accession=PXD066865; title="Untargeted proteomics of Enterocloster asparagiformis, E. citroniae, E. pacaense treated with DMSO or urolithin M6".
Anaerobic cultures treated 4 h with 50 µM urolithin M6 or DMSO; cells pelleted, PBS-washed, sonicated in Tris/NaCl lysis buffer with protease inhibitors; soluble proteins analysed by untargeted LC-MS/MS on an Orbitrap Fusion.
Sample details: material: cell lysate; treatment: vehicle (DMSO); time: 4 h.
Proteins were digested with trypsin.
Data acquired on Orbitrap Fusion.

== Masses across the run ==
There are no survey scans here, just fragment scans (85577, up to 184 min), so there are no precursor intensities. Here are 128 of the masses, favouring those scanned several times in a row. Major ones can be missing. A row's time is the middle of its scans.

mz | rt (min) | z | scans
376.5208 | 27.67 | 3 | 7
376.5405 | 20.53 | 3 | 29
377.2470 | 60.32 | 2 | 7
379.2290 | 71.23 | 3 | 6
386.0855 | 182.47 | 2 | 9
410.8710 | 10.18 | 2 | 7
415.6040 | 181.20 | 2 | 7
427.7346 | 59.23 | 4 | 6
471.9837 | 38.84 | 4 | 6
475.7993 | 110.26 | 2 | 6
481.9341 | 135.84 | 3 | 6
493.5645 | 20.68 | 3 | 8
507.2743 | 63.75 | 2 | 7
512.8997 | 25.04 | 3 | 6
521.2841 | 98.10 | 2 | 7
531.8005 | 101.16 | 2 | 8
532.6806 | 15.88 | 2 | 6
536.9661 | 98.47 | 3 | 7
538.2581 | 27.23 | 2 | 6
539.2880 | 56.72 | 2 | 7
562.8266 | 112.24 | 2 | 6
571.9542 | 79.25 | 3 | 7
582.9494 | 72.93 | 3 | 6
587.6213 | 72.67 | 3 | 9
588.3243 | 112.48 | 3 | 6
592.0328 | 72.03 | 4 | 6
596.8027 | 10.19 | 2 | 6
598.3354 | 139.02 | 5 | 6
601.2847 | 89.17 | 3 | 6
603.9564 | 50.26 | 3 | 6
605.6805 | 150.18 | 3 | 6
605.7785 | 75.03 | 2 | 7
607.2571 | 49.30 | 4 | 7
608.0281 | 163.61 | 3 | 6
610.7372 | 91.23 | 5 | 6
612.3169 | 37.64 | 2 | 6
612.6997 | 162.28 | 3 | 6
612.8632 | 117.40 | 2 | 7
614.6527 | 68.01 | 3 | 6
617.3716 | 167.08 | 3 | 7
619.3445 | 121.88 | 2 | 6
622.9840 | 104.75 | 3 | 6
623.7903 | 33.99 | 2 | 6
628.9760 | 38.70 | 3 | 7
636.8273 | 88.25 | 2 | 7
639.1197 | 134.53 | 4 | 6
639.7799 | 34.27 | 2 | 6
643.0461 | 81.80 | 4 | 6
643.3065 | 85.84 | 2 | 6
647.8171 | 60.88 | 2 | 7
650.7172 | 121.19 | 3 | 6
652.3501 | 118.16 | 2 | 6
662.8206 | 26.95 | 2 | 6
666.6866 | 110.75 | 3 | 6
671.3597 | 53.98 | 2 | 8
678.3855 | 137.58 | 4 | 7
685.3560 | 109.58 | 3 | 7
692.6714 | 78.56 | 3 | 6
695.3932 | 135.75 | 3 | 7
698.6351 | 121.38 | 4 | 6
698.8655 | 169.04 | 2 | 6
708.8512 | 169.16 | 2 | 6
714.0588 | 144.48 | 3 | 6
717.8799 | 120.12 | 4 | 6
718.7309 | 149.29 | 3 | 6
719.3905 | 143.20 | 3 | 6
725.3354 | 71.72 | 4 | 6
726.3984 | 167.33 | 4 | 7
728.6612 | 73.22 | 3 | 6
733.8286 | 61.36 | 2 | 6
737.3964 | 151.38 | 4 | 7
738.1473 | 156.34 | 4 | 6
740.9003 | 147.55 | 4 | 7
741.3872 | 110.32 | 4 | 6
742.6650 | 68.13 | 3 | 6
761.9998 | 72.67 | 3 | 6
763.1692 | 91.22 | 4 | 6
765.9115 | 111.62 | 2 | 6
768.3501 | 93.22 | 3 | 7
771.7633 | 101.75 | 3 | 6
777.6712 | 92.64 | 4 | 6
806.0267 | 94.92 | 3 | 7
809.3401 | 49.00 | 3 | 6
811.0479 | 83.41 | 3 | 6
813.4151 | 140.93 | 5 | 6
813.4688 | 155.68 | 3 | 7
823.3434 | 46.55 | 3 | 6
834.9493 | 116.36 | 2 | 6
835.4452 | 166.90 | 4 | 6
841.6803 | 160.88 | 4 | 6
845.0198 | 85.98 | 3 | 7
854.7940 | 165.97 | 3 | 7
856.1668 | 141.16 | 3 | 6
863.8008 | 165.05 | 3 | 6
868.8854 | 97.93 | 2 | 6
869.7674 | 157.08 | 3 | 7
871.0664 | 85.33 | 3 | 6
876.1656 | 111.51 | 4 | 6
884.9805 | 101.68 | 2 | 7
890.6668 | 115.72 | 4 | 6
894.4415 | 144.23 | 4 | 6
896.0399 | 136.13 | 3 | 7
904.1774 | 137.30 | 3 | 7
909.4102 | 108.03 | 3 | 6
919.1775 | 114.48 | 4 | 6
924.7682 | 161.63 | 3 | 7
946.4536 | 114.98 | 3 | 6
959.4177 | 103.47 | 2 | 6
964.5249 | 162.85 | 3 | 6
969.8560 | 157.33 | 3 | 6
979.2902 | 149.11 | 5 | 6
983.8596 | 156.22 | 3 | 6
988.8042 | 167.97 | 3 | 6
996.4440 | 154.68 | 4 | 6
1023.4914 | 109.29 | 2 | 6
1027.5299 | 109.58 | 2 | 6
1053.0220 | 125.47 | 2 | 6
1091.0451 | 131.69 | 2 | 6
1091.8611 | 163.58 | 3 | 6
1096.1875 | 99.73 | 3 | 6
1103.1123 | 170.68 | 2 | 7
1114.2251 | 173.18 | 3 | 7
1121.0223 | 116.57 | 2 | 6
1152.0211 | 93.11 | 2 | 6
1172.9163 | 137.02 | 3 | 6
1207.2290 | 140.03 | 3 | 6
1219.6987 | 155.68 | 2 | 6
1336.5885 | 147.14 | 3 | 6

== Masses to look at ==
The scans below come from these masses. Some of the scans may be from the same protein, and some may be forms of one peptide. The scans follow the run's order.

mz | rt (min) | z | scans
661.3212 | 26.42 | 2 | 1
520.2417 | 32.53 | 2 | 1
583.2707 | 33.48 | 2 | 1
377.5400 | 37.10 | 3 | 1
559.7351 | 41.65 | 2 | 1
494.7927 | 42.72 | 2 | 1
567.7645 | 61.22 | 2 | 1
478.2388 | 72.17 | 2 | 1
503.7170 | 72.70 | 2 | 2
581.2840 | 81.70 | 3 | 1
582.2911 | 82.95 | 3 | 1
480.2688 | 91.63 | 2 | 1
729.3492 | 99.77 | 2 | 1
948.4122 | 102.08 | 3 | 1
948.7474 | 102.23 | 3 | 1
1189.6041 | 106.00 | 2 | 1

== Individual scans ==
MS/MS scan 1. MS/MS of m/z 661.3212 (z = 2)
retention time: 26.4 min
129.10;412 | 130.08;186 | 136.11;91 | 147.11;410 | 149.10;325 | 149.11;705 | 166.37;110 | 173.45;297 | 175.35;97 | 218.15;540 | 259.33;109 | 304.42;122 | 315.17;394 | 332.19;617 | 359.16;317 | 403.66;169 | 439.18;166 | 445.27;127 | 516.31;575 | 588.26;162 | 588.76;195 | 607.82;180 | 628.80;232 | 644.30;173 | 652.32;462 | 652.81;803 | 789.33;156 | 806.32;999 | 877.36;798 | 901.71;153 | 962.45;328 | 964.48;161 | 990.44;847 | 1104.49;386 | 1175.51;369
Likeliest peptide: RSDSASSDAINAK (0.99)
Peak assignments: 147.11 [y1+] | 218.15 [y2+] | 332.19 [y3+] | 445.27 [y4+] | 516.31 [y5+] | 359.16 [b3+] | 806.32 [b8+] | 403.66 [b8++] | 877.36 [b9+] | 439.18 [b9++] | 990.44 [b10+] | 1104.49 [b11+] | 1175.51 [b12+] | 588.26 [b12++] | 129.10 [y1-H2O+] | 130.08 [y1-NH3+] | 315.17 [y3-NH3+] | 962.45 [a10+] | 652.32 [p-H2O++] | 652.81 [p-NH3++] | 588.76 [b12++ isotope]

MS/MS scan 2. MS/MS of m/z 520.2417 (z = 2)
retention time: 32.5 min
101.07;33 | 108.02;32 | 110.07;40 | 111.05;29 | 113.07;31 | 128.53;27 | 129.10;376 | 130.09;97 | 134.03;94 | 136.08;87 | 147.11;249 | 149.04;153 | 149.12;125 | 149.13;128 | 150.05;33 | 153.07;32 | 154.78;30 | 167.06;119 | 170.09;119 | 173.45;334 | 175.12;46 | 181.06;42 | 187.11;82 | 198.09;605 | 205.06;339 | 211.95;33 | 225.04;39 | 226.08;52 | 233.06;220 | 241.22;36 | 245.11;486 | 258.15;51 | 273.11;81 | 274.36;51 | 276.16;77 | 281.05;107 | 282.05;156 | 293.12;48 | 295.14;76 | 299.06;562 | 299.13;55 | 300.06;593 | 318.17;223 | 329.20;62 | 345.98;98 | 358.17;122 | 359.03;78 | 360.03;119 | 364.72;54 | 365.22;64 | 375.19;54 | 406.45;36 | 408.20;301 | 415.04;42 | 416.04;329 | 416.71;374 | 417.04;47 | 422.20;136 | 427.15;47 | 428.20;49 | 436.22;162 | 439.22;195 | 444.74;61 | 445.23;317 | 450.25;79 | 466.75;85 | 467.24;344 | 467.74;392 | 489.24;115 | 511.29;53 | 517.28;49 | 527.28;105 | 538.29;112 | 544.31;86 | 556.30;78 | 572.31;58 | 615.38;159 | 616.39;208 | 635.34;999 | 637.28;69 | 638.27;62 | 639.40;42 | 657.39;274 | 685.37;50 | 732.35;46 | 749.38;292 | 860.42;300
Likeliest peptide: [Acetyl]-M[Oxidation]TNPVYEK (0.95)
Peak assignments: 147.11 [y1+] | 276.16 [y2+] | 439.22 [y3+] | 538.29 [y4+] | 635.34 [y5+] | 318.17 [y5++] | 749.38 [y6+] | 375.19 [y6++] | 129.10 [y1-H2O+] | 130.09 [y1-NH3+] | 258.15 [y2-H2O+] | 416.71 [y7-H2O++] | 489.24 [internal-PVYE] | 136.08 [imm(Y)]

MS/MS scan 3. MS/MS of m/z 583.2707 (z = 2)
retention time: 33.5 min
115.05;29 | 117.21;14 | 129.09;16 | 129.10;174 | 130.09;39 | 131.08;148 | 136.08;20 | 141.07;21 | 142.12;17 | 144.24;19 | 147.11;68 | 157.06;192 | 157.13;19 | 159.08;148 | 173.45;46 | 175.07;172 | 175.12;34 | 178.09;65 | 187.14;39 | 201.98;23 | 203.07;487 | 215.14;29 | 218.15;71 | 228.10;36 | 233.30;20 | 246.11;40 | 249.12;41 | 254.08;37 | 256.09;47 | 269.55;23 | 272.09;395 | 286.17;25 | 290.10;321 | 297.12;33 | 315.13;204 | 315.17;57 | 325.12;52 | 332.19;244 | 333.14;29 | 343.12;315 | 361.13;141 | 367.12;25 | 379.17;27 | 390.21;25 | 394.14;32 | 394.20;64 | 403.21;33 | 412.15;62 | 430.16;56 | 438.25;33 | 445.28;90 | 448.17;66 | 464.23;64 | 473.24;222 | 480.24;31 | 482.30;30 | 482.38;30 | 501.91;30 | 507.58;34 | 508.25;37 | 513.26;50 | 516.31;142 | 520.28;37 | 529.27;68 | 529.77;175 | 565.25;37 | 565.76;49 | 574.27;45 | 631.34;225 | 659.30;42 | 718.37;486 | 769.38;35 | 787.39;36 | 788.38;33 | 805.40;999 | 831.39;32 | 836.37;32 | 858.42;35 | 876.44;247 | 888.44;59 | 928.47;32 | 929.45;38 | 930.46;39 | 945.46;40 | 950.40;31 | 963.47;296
Against scan 1, the neutral mass is about 156.10 Da lighter. Shared peaks include that scan's y1+, y2+, y3+, y4+ and y5+. Shifted by that mass: that scan's b3+ to 203.07 (b2+ here).
Likeliest peptide: SDSASSDAINAK (0.99)
Peak assignments: 147.11 [y1+] | 218.15 [y2+] | 332.19 [y3+] | 445.28 [y4+] | 516.31 [y5+] | 631.34 [y6+] | 718.37 [y7+] | 805.40 [y8+] | 403.21 [y8++] | 876.44 [y9+] | 963.47 [y10+] | 203.07 [b2+] | 290.10 [b3+] | 361.13 [b4+] | 448.17 [b5+] | 129.10 [y1-H2O+] | 130.09 [y1-NH3+] | 315.17 [y3-NH3+] | 787.39 [y8-H2O+] | 788.38 [y8-NH3+] | 394.20 [y8-H2O++] | 858.42 [y9-H2O+] | 945.46 [y10-H2O+] | 473.24 [y10-H2O++] | 272.09 [b3-H2O+] | 343.12 [b4-H2O+] | 430.16 [b5-H2O+] | 175.07 [a2+] | 333.14 [a4+] | 574.27 [p-H2O++] | 131.08 [internal-SA-CO] | 141.07 [internal-SA-H2O] | 159.08 [internal-SA] | 228.10 [internal-SAS-H2O] | 246.11 [internal-SAS]

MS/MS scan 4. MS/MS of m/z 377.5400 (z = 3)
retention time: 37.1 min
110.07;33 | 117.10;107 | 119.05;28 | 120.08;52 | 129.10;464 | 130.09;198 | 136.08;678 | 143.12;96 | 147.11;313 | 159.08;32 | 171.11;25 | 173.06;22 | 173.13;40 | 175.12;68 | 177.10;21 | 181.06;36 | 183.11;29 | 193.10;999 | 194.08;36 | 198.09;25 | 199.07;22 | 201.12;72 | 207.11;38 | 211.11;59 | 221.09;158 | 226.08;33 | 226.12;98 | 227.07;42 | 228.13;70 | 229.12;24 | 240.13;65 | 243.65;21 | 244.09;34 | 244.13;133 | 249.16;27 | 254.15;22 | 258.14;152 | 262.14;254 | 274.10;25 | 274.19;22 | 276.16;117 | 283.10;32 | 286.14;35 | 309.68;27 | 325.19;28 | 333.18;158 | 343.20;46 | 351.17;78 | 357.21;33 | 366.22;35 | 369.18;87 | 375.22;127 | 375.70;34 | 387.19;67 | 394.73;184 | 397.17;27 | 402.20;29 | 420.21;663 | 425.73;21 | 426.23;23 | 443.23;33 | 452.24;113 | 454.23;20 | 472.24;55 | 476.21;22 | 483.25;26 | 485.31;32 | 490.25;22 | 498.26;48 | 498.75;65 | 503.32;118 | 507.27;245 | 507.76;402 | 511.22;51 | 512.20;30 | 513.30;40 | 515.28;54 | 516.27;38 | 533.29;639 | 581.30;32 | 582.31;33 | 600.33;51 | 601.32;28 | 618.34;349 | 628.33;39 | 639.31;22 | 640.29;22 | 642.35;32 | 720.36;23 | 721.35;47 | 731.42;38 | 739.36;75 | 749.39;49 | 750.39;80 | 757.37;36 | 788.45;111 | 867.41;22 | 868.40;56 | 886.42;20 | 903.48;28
Likeliest peptide: VQDGIDKVEK (0.99)
Peak assignments: 147.11 [y1+] | 276.16 [y2+] | 375.22 [y3+] | 503.32 [y4+] | 618.34 [y5+] | 309.68 [y5++] | 731.42 [y6+] | 366.22 [y6++] | 788.45 [y7+] | 394.73 [y7++] | 903.48 [y8+] | 452.24 [y8++] | 516.27 [y9++] | 228.13 [b2+] | 129.10 [y1-H2O+] | 130.09 [y1-NH3+] | 258.14 [y2-H2O+] | 357.21 [y3-H2O+] | 485.31 [y4-H2O+] | 243.65 [y4-NH3++] | 600.33 [y5-H2O+] | 601.32 [y5-NH3+] | 507.27 [y9-H2O++] | 507.76 [y9-NH3++] | 211.11 [b2-NH3+] | 739.36 [b7-NH3+] | 286.14 [internal-DGI] | 343.20 [internal-DKV] | 472.24 [internal-DKVE]

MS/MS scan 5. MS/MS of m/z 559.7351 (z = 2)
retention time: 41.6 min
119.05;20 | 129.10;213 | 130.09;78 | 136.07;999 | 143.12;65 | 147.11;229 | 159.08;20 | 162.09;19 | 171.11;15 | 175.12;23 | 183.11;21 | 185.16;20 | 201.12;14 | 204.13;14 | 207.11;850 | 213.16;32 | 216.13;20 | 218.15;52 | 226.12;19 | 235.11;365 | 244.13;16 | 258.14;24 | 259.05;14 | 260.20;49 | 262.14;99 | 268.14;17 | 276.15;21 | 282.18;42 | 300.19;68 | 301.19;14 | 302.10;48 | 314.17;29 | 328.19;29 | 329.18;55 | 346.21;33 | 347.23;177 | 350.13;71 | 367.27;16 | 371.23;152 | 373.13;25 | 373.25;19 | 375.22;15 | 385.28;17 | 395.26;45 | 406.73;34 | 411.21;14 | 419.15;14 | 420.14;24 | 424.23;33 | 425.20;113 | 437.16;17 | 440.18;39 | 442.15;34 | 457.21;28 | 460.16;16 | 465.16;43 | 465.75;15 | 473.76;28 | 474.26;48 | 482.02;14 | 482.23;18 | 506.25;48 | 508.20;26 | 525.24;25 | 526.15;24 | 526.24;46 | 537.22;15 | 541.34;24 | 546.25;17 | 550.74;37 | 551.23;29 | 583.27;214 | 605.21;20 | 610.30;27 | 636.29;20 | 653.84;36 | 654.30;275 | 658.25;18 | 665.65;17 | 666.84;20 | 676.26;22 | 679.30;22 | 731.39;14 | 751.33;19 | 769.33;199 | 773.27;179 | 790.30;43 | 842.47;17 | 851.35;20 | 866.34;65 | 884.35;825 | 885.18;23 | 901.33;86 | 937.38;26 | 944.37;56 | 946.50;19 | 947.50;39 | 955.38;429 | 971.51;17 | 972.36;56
Likeliest peptide: YADDAGTYDK (0.99)
Peak assignments: 147.11 [y1+] | 262.14 [y2+] | 425.20 [y3+] | 526.24 [y4+] | 583.27 [y5+] | 654.30 [y6+] | 769.33 [y7+] | 884.35 [y8+] | 955.38 [y9+] | 235.11 [b2+] | 350.13 [b3+] | 465.16 [b4+] | 972.36 [b9+] | 129.10 [y1-H2O+] | 130.09 [y1-NH3+] | 244.13 [y2-H2O+] | 636.29 [y6-H2O+] | 751.33 [y7-H2O+] | 866.34 [y8-H2O+] | 937.38 [y9-H2O+] | 676.26 [b7-H2O+] | 207.11 [a2+] | 437.16 [a4+] | 550.74 [p-H2O++] | 551.23 [p-NH3++] | 159.08 [internal-GT] | 302.10 [internal-ADD] | 373.13 [internal-ADDA] | 136.07 [imm(Y)]

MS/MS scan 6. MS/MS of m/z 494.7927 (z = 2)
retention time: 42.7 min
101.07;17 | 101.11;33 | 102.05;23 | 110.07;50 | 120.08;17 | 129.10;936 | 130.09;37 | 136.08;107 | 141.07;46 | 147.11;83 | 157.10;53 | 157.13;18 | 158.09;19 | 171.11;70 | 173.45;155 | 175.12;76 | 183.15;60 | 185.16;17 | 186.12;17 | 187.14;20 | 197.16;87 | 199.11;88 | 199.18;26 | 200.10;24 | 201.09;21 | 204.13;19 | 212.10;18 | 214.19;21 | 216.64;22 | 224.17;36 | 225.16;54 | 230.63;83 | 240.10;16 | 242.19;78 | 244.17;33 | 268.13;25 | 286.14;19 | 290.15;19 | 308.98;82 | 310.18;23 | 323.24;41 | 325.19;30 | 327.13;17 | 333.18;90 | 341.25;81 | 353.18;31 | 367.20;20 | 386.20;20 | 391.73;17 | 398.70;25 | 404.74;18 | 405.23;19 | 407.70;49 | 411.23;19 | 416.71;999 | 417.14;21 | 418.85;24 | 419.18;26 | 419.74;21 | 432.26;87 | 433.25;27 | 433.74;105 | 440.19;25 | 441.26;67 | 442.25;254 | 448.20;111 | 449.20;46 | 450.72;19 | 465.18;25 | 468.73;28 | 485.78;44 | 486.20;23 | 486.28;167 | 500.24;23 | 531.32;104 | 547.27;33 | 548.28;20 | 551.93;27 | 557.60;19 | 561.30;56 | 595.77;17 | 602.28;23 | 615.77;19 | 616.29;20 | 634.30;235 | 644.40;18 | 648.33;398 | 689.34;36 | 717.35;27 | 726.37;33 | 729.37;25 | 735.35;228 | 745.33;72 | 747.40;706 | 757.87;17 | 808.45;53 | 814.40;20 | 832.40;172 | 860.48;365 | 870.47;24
Likeliest peptide: KLVSESIGR (0.99)
Peak assignments: 175.12 [y1+] | 432.26 [y4+] | 561.30 [y5+] | 648.33 [y6+] | 747.40 [y7+] | 860.48 [y8+] | 242.19 [b2+] | 341.25 [b3+] | 158.09 [y1-NH3+] | 224.17 [b2-H2O+] | 225.16 [b2-NH3+] | 323.24 [b3-H2O+] | 101.11 [a1+] | 214.19 [a2+] | 486.28 [p-NH3++] | 102.05 [imm(E)]

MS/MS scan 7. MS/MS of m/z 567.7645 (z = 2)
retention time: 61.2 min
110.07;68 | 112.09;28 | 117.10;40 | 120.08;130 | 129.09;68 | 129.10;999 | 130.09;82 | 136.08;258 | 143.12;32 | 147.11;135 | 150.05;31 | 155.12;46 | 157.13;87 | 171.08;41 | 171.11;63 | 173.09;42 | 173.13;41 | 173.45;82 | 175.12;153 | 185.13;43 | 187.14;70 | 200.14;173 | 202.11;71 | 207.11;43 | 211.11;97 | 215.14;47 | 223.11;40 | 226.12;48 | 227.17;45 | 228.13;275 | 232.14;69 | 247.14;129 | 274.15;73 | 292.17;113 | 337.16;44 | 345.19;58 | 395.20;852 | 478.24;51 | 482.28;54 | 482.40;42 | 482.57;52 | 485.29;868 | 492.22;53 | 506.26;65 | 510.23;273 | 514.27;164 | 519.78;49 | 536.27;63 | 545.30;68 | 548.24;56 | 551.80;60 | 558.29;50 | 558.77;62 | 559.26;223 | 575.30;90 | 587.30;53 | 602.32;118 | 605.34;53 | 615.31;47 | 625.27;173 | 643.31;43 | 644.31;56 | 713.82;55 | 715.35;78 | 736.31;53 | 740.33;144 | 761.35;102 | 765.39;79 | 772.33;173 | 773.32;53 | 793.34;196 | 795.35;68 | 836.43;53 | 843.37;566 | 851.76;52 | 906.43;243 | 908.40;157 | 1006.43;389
Likeliest peptide: KYGFDEYGR (0.95); or KYGFEDYGR (0.05)
Peak assignments (top candidate): 175.12 [y1+] | 232.14 [y2+] | 395.20 [y3+] | 843.37 [y7+] | 1006.43 [y8+] | 292.17 [b2+] | 740.33 [b6+] | 274.15 [b2-H2O+] | 478.24 [b4-H2O+] | 559.26 [p-NH3++] | 120.08 [imm(F)] | 136.08 [imm(Y)]

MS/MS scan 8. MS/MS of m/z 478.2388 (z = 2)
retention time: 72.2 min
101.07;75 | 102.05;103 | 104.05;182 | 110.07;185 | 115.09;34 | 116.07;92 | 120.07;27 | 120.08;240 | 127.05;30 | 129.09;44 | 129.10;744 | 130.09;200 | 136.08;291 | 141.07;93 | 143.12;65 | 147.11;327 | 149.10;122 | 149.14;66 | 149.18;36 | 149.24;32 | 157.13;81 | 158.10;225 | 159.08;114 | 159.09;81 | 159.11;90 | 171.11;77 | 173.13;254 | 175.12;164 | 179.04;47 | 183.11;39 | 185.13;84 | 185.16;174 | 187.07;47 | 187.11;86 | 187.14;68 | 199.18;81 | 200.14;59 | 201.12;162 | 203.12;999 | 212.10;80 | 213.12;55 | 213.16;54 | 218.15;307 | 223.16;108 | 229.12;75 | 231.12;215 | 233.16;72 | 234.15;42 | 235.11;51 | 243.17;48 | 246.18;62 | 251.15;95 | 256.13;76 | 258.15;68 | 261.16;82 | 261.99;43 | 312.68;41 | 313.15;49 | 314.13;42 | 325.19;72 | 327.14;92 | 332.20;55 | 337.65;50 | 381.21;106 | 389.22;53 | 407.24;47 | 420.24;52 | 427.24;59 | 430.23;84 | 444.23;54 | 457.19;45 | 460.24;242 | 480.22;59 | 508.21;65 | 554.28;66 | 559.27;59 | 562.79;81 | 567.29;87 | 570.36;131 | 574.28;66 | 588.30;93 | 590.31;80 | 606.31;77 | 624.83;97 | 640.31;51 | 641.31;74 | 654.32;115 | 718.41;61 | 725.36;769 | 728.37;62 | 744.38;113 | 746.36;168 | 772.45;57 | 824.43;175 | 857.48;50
Likeliest peptide: MVASWYAK (0.99)
Peak assignments: 147.11 [y1+] | 218.15 [y2+] | 381.21 [y3+] | 567.29 [y4+] | 654.32 [y5+] | 725.36 [y6+] | 824.43 [y7+] | 231.12 [b2+] | 129.10 [y1-H2O+] | 130.09 [y1-NH3+] | 200.14 [y2-H2O+] | 201.12 [y2-NH3+] | 203.12 [a2+] | 258.15 [internal-VAS] | 104.05 [imm(M)] | 136.08 [imm(Y)] | 159.09 [imm(W)]

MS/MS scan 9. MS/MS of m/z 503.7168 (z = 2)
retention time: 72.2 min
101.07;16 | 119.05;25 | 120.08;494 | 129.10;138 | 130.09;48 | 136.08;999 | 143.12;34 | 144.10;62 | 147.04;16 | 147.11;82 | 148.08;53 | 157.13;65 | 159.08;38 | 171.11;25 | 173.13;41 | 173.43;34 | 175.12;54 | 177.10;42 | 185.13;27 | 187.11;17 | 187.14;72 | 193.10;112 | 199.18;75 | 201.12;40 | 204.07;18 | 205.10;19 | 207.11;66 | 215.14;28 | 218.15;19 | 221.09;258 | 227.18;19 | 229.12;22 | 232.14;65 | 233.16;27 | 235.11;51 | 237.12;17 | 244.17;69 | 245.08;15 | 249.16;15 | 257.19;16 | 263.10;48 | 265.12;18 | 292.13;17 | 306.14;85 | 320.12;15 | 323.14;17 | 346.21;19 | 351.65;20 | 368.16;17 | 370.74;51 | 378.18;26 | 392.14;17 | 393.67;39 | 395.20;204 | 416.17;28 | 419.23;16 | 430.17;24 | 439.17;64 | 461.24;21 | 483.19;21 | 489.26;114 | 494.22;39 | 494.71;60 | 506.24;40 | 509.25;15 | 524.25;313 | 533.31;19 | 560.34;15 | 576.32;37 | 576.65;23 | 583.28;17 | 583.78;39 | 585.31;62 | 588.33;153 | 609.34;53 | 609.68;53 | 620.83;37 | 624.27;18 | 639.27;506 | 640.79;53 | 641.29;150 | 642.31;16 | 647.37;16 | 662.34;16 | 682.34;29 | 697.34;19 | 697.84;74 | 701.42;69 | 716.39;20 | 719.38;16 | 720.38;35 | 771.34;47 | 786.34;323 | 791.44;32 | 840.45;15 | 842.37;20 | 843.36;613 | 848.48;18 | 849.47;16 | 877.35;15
Compared with scan 7, this peptide measures about 128.10 Da lighter. The peaks in common include scan 7's y1+, y2+, y3+ and y7+.
Likeliest peptide: YGFDEYGR (0.99)
Peak assignments: 175.12 [y1+] | 232.14 [y2+] | 395.20 [y3+] | 524.25 [y4+] | 639.27 [y5+] | 786.34 [y6+] | 393.67 [y6++] | 843.36 [y7+] | 221.09 [b2+] | 368.16 [b3+] | 483.19 [b4+] | 378.18 [y3-NH3+] | 506.24 [y4-H2O+] | 193.10 [a2+] | 494.71 [p-H2O++] | 177.10 [internal-GF-CO] | 205.10 [internal-GF] | 235.11 [internal-FD-CO] | 245.08 [internal-DE] | 263.10 [internal-FD] | 320.12 [internal-GFD] | 392.14 [internal-FDE] | 120.08 [imm(F)] | 136.08 [imm(Y)]

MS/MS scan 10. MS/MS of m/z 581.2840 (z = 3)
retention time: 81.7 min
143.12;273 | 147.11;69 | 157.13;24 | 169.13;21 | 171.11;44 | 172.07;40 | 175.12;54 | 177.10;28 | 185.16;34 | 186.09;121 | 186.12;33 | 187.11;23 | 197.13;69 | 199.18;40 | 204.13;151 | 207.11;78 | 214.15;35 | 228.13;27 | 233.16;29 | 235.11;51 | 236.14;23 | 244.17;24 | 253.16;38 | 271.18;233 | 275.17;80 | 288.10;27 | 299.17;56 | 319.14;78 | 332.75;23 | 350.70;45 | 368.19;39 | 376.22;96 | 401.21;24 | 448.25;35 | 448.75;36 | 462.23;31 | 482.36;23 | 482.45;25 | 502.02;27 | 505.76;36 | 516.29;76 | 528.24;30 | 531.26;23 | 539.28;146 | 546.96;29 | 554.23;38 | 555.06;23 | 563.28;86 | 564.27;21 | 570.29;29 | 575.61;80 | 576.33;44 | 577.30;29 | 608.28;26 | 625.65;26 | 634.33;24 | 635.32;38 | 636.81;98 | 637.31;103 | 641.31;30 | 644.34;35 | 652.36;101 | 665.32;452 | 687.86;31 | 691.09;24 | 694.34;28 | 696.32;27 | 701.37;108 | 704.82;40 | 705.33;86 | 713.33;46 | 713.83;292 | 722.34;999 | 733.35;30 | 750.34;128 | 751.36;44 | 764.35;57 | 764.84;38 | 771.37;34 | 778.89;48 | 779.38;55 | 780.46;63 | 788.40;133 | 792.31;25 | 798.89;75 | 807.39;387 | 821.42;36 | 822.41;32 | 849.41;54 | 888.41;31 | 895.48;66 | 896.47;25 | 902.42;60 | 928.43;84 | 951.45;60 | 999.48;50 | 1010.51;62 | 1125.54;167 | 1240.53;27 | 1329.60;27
Likeliest peptide: GAGINGFDDDKLYTAGK (0.99)
Peak assignments: 147.11 [y1+] | 204.13 [y2+] | 275.17 [y3+] | 376.22 [y4+] | 539.28 [y5+] | 652.36 [y6+] | 780.46 [y7+] | 895.48 [y8+] | 448.25 [y8++] | 1010.51 [y9+] | 505.76 [y9++] | 1125.54 [y10+] | 563.28 [y10++] | 636.81 [y11++] | 665.32 [y12++] | 722.34 [y13++] | 778.89 [y14++] | 807.39 [y15++] | 186.09 [b3+] | 299.17 [b4+] | 186.12 [y2-H2O+] | 187.11 [y2-NH3+] | 713.33 [y13-H2O++] | 713.83 [y13-NH3++] | 798.89 [y15-NH3++] | 271.18 [a4+] | 575.61 [p-NH3+++] | 143.12 [internal-GI-CO] | 171.11 [internal-GI] | 172.07 [internal-NG] | 228.13 [internal-IN] | 319.14 [internal-NGF] | 448.75 [y8++ isotope] | 637.31 [y11++ isotope]

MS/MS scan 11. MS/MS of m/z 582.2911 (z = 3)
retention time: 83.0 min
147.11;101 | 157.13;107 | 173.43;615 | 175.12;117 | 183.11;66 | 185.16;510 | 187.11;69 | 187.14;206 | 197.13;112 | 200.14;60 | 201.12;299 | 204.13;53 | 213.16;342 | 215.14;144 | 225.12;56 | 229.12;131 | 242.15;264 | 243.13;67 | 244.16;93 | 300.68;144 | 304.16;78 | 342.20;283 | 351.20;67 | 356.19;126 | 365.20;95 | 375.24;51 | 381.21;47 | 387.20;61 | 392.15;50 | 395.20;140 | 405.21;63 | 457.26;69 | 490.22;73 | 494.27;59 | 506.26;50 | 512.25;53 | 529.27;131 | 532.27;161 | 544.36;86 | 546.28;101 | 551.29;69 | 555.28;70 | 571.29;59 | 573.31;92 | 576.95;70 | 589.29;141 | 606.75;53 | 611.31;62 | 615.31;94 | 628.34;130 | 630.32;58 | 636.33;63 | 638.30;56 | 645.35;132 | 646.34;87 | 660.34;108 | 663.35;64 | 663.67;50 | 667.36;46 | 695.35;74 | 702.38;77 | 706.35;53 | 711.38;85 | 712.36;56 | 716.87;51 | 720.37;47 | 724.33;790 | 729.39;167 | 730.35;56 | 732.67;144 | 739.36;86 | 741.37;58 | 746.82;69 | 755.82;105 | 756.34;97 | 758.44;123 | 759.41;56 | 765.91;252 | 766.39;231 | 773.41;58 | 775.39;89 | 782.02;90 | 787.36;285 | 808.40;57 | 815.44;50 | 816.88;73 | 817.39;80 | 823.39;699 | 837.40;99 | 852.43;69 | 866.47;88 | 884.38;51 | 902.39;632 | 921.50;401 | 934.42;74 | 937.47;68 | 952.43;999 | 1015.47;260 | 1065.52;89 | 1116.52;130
Likeliest peptide: TGKQNVTIDGDSFSFK at M+1 (0.99)
Peak assignments: 147.11 [y1+] | 381.21 [y3+] | 615.31 [y5+] | 787.36 [y7+] | 902.39 [y8+] | 1015.47 [y9+] | 1116.52 [y10+] | 529.27 [b5+] | 628.34 [b6+] | 729.39 [b7+] | 365.20 [b7++] | 884.38 [y8-H2O+] | 512.25 [b5-NH3+] | 611.31 [b6-NH3+] | 711.38 [b7-H2O+] | 712.36 [b7-NH3+] | 356.19 [b7-H2O++]

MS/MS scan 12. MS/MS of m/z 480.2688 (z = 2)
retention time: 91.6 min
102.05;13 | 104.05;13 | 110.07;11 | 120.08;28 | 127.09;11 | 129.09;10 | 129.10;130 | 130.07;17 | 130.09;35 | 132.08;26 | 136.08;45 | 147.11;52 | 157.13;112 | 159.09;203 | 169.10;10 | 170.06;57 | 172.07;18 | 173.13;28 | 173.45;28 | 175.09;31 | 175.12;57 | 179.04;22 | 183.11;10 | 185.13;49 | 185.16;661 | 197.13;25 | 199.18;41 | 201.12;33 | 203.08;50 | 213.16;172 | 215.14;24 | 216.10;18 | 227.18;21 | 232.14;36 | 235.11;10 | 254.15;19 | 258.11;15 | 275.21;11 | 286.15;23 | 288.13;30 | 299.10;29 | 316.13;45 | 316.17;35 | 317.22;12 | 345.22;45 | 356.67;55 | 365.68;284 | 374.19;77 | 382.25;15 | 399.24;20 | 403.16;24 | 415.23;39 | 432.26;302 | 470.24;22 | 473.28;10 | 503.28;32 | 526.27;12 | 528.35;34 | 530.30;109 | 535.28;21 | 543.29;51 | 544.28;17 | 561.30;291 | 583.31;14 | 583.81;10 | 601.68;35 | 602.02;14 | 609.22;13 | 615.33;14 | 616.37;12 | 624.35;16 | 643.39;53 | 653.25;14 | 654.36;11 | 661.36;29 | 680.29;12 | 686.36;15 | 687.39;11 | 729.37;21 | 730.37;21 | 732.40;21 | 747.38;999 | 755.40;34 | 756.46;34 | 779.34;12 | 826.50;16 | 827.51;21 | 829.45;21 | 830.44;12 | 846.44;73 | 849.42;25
Likeliest peptide: LVWESIGR (0.99)
Peak assignments: 175.12 [y1+] | 232.14 [y2+] | 345.22 [y3+] | 432.26 [y4+] | 561.30 [y5+] | 747.38 [y6+] | 374.19 [y6++] | 846.44 [y7+] | 213.16 [b2+] | 399.24 [b3+] | 415.23 [y4-NH3+] | 543.29 [y5-H2O+] | 729.37 [y6-H2O+] | 365.68 [y6-NH3++] | 185.16 [a2+] | 173.13 [internal-SI-CO] | 183.11 [internal-SI-H2O] | 201.12 [internal-SI] | 286.15 [internal-VW] | 288.13 [internal-WE-CO] | 316.13 [internal-WE] | 403.16 [internal-WES] | 102.05 [imm(E)] | 159.09 [imm(W)]

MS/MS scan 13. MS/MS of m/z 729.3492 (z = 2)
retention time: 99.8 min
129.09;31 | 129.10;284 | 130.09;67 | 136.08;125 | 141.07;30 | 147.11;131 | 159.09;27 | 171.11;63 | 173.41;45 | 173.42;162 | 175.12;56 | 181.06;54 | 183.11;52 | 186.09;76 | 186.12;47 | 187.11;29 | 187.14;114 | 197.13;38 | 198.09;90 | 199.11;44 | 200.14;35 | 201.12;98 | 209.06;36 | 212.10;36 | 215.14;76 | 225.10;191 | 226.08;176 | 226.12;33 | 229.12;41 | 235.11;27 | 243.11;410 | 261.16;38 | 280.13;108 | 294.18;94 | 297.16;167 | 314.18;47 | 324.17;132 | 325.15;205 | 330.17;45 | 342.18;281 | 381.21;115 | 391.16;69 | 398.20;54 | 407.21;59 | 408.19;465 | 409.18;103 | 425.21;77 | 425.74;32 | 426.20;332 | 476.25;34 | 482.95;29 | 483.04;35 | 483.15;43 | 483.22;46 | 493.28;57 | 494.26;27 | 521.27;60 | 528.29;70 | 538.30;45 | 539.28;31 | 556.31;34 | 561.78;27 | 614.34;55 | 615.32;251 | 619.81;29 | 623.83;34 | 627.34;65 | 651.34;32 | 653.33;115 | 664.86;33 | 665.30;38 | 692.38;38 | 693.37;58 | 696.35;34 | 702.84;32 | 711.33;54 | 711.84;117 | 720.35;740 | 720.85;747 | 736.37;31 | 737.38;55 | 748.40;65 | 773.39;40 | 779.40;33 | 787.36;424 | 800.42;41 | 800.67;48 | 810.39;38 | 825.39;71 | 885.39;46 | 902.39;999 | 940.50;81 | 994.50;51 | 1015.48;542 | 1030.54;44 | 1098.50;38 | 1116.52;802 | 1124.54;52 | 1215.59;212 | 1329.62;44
Likeliest peptide: QNVTIDGDSFSFK (0.99)
Peak assignments: 147.11 [y1+] | 294.18 [y2+] | 381.21 [y3+] | 528.29 [y4+] | 615.32 [y5+] | 787.36 [y7+] | 902.39 [y8+] | 1015.48 [y9+] | 1116.52 [y10+] | 1215.59 [y11+] | 1329.62 [y12+] | 243.11 [b2+] | 342.18 [b3+] | 556.31 [b5+] | 129.10 [y1-H2O+] | 130.09 [y1-NH3+] | 1098.50 [y10-H2O+] | 225.10 [b2-H2O+] | 226.08 [b2-NH3+] | 324.17 [b3-H2O+] | 325.15 [b3-NH3+] | 425.21 [b4-H2O+] | 426.20 [b4-NH3+] | 538.30 [b5-H2O+] | 539.28 [b5-NH3+] | 653.33 [b6-H2O+] | 711.33 [b7-NH3+] | 314.18 [a3+] | 720.35 [p-H2O++] | 183.11 [internal-VT-H2O] | 187.14 [internal-TI-CO] | 197.13 [internal-TI-H2O] | 201.12 [internal-VT] | 215.14 [internal-TI] | 229.12 [internal-ID] | 235.11 [internal-SF] | 330.17 [internal-TID] | 720.85 [p-H2O++ isotope]

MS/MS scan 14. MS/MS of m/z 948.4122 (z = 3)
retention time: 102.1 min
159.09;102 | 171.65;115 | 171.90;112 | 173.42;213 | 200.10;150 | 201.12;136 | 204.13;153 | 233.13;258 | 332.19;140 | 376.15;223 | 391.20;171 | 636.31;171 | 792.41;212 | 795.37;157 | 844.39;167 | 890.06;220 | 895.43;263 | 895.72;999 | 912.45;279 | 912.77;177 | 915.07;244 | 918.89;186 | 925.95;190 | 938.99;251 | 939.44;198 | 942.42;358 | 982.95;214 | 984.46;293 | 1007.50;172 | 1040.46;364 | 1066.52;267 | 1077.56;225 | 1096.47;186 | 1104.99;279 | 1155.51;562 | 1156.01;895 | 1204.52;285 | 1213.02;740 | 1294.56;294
Likeliest peptide: TGPYDTEDNFDDFVKDHQDEIASGK (0.90)
Peak assignments: 204.13 [y2+] | 984.46 [y9+] | 925.95 [y16++] | 982.95 [y17++] | 1040.46 [y18++] | 1104.99 [y19++] | 1155.51 [y20++] | 1213.02 [y21++] | 1294.56 [y22++] | 895.72 [y23+++] | 1096.47 [y19-NH3++] | 1204.52 [y21-NH3++] | 942.42 [p-H2O+++] | 376.15 [internal-PYD] | 1156.01 [y20++ isotope]

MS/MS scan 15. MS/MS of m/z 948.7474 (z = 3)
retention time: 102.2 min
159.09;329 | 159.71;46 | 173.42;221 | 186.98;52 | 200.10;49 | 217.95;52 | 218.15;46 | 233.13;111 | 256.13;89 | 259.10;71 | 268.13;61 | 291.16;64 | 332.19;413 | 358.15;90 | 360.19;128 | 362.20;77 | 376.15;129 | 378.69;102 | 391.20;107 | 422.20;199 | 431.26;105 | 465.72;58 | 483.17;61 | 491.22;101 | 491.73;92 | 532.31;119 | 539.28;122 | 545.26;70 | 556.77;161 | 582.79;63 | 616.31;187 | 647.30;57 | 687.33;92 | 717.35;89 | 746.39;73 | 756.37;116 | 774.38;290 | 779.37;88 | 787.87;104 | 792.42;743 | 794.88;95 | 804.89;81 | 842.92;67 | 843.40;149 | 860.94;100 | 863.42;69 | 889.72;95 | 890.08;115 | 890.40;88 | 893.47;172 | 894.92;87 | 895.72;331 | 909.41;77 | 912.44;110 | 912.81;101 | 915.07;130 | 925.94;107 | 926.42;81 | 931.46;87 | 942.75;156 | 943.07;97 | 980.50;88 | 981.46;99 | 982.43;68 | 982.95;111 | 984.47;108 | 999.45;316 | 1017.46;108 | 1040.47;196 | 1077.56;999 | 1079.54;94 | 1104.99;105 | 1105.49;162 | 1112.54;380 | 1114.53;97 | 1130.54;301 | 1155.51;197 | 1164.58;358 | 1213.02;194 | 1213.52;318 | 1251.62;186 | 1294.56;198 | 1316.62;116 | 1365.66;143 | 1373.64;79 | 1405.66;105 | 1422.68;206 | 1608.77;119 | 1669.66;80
Likeliest peptide: TGPYDTEDNFDDFVKDHQDEIASGK at M+1 (0.90)
Peak assignments: 291.16 [y3+] | 362.20 [y4+] | 984.47 [y9+] | 794.88 [y14++] | 925.94 [y16++] | 982.95 [y17++] | 1040.47 [y18++] | 1104.99 [y19++] | 1155.51 [y20++] | 1213.02 [y21++] | 1294.56 [y22++] | 895.72 [y23+++] | 256.13 [b3+] | 843.40 [y15-H2O++] | 942.75 [p-NH3+++] | 1105.49 [y19++ isotope] | 1213.52 [y21++ isotope]

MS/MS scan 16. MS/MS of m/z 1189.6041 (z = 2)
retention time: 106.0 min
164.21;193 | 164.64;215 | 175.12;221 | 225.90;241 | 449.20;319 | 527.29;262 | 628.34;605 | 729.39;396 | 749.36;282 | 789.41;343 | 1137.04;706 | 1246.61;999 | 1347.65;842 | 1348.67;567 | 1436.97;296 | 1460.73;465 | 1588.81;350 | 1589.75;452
Likeliest peptide: IQEGVYVQLTGPAYETPQEVR at M+1 (0.90)
Peak assignments: 175.12 [y1+] | 628.34 [y5+] | 729.39 [y6+] | 1246.61 [y11+] | 1347.65 [y12+] | 1460.73 [y13+] | 1588.81 [y14+] | 527.29 [b5+] | 789.41 [b7+] | 449.20 [internal-EGVY]

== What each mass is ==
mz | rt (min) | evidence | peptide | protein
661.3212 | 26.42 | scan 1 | RSDSASSDAINAK | Cell wall-binding repeat protein (C0CVR6)
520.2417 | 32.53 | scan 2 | [Acetyl]-M[Oxidation]TNPVYEK | Purine nucleoside phosphorylase (A0ABV1D171)
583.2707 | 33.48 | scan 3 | SDSASSDAINAK | Cell wall-binding repeat protein (C0CVR6)
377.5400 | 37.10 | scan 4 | VQDGIDKVEK | Cell wall-binding repeat protein (C0CVR6)
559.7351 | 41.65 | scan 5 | YADDAGTYDK | Cell wall-binding repeat protein (C0CVR6)
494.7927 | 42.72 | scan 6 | KLVSESIGR | Purine nucleoside phosphorylase (A0ABV1D171)
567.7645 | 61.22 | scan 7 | KYGFDEYGR | Cell wall-binding repeat protein (C0CVR6)
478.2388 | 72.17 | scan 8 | MVASWYAK | Cell wall-binding repeat protein (C0CVR6)
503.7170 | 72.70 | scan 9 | YGFDEYGR | Cell wall-binding repeat protein (C0CVR6)
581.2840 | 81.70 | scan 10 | GAGINGFDDDKLYTAGK | Cell wall-binding repeat protein (C0CVR6)
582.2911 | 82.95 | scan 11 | TGKQNVTIDGDSFSFK at M+1 | Cell wall-binding repeat protein (C0CVR6)
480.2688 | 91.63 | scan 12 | LVWESIGR | a variant or close relative of Purine nucleoside phosphorylase (A0ABV1D171)
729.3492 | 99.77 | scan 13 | QNVTIDGDSFSFK | Cell wall-binding repeat protein (C0CVR6)
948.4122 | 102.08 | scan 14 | TGPYDTEDNFDDFVKDHQDEIASGK | Cell wall-binding repeat protein (C0CVR6)
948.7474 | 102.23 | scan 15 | TGPYDTEDNFDDFVKDHQDEIASGK at M+1 | Cell wall-binding repeat protein (C0CVR6)
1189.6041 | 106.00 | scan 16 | IQEGVYVQLTGPAYETPQEVR at M+1 | Purine nucleoside phosphorylase (A0ABV1D171)

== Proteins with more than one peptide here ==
- Scans 1, 3, 4, 5, 7, 8, 9, 10, 11, 13, 14 and 15: 11 peptides of Cell wall-binding repeat protein (CLOSTASPAR_01069, C0CVR6, [Clostridium] asparagiforme). These scans cover residues 77-89, 190-206, 324-333, 342-366, 382-397, 406-422 and 459-468 of its 534 residues.
- Scans 2, 6, 12 and 16: 4 peptides of Purine nucleoside phosphorylase (WMQ36_04105, A0ABV1D171, Enterocloster hominis) or of its close relatives.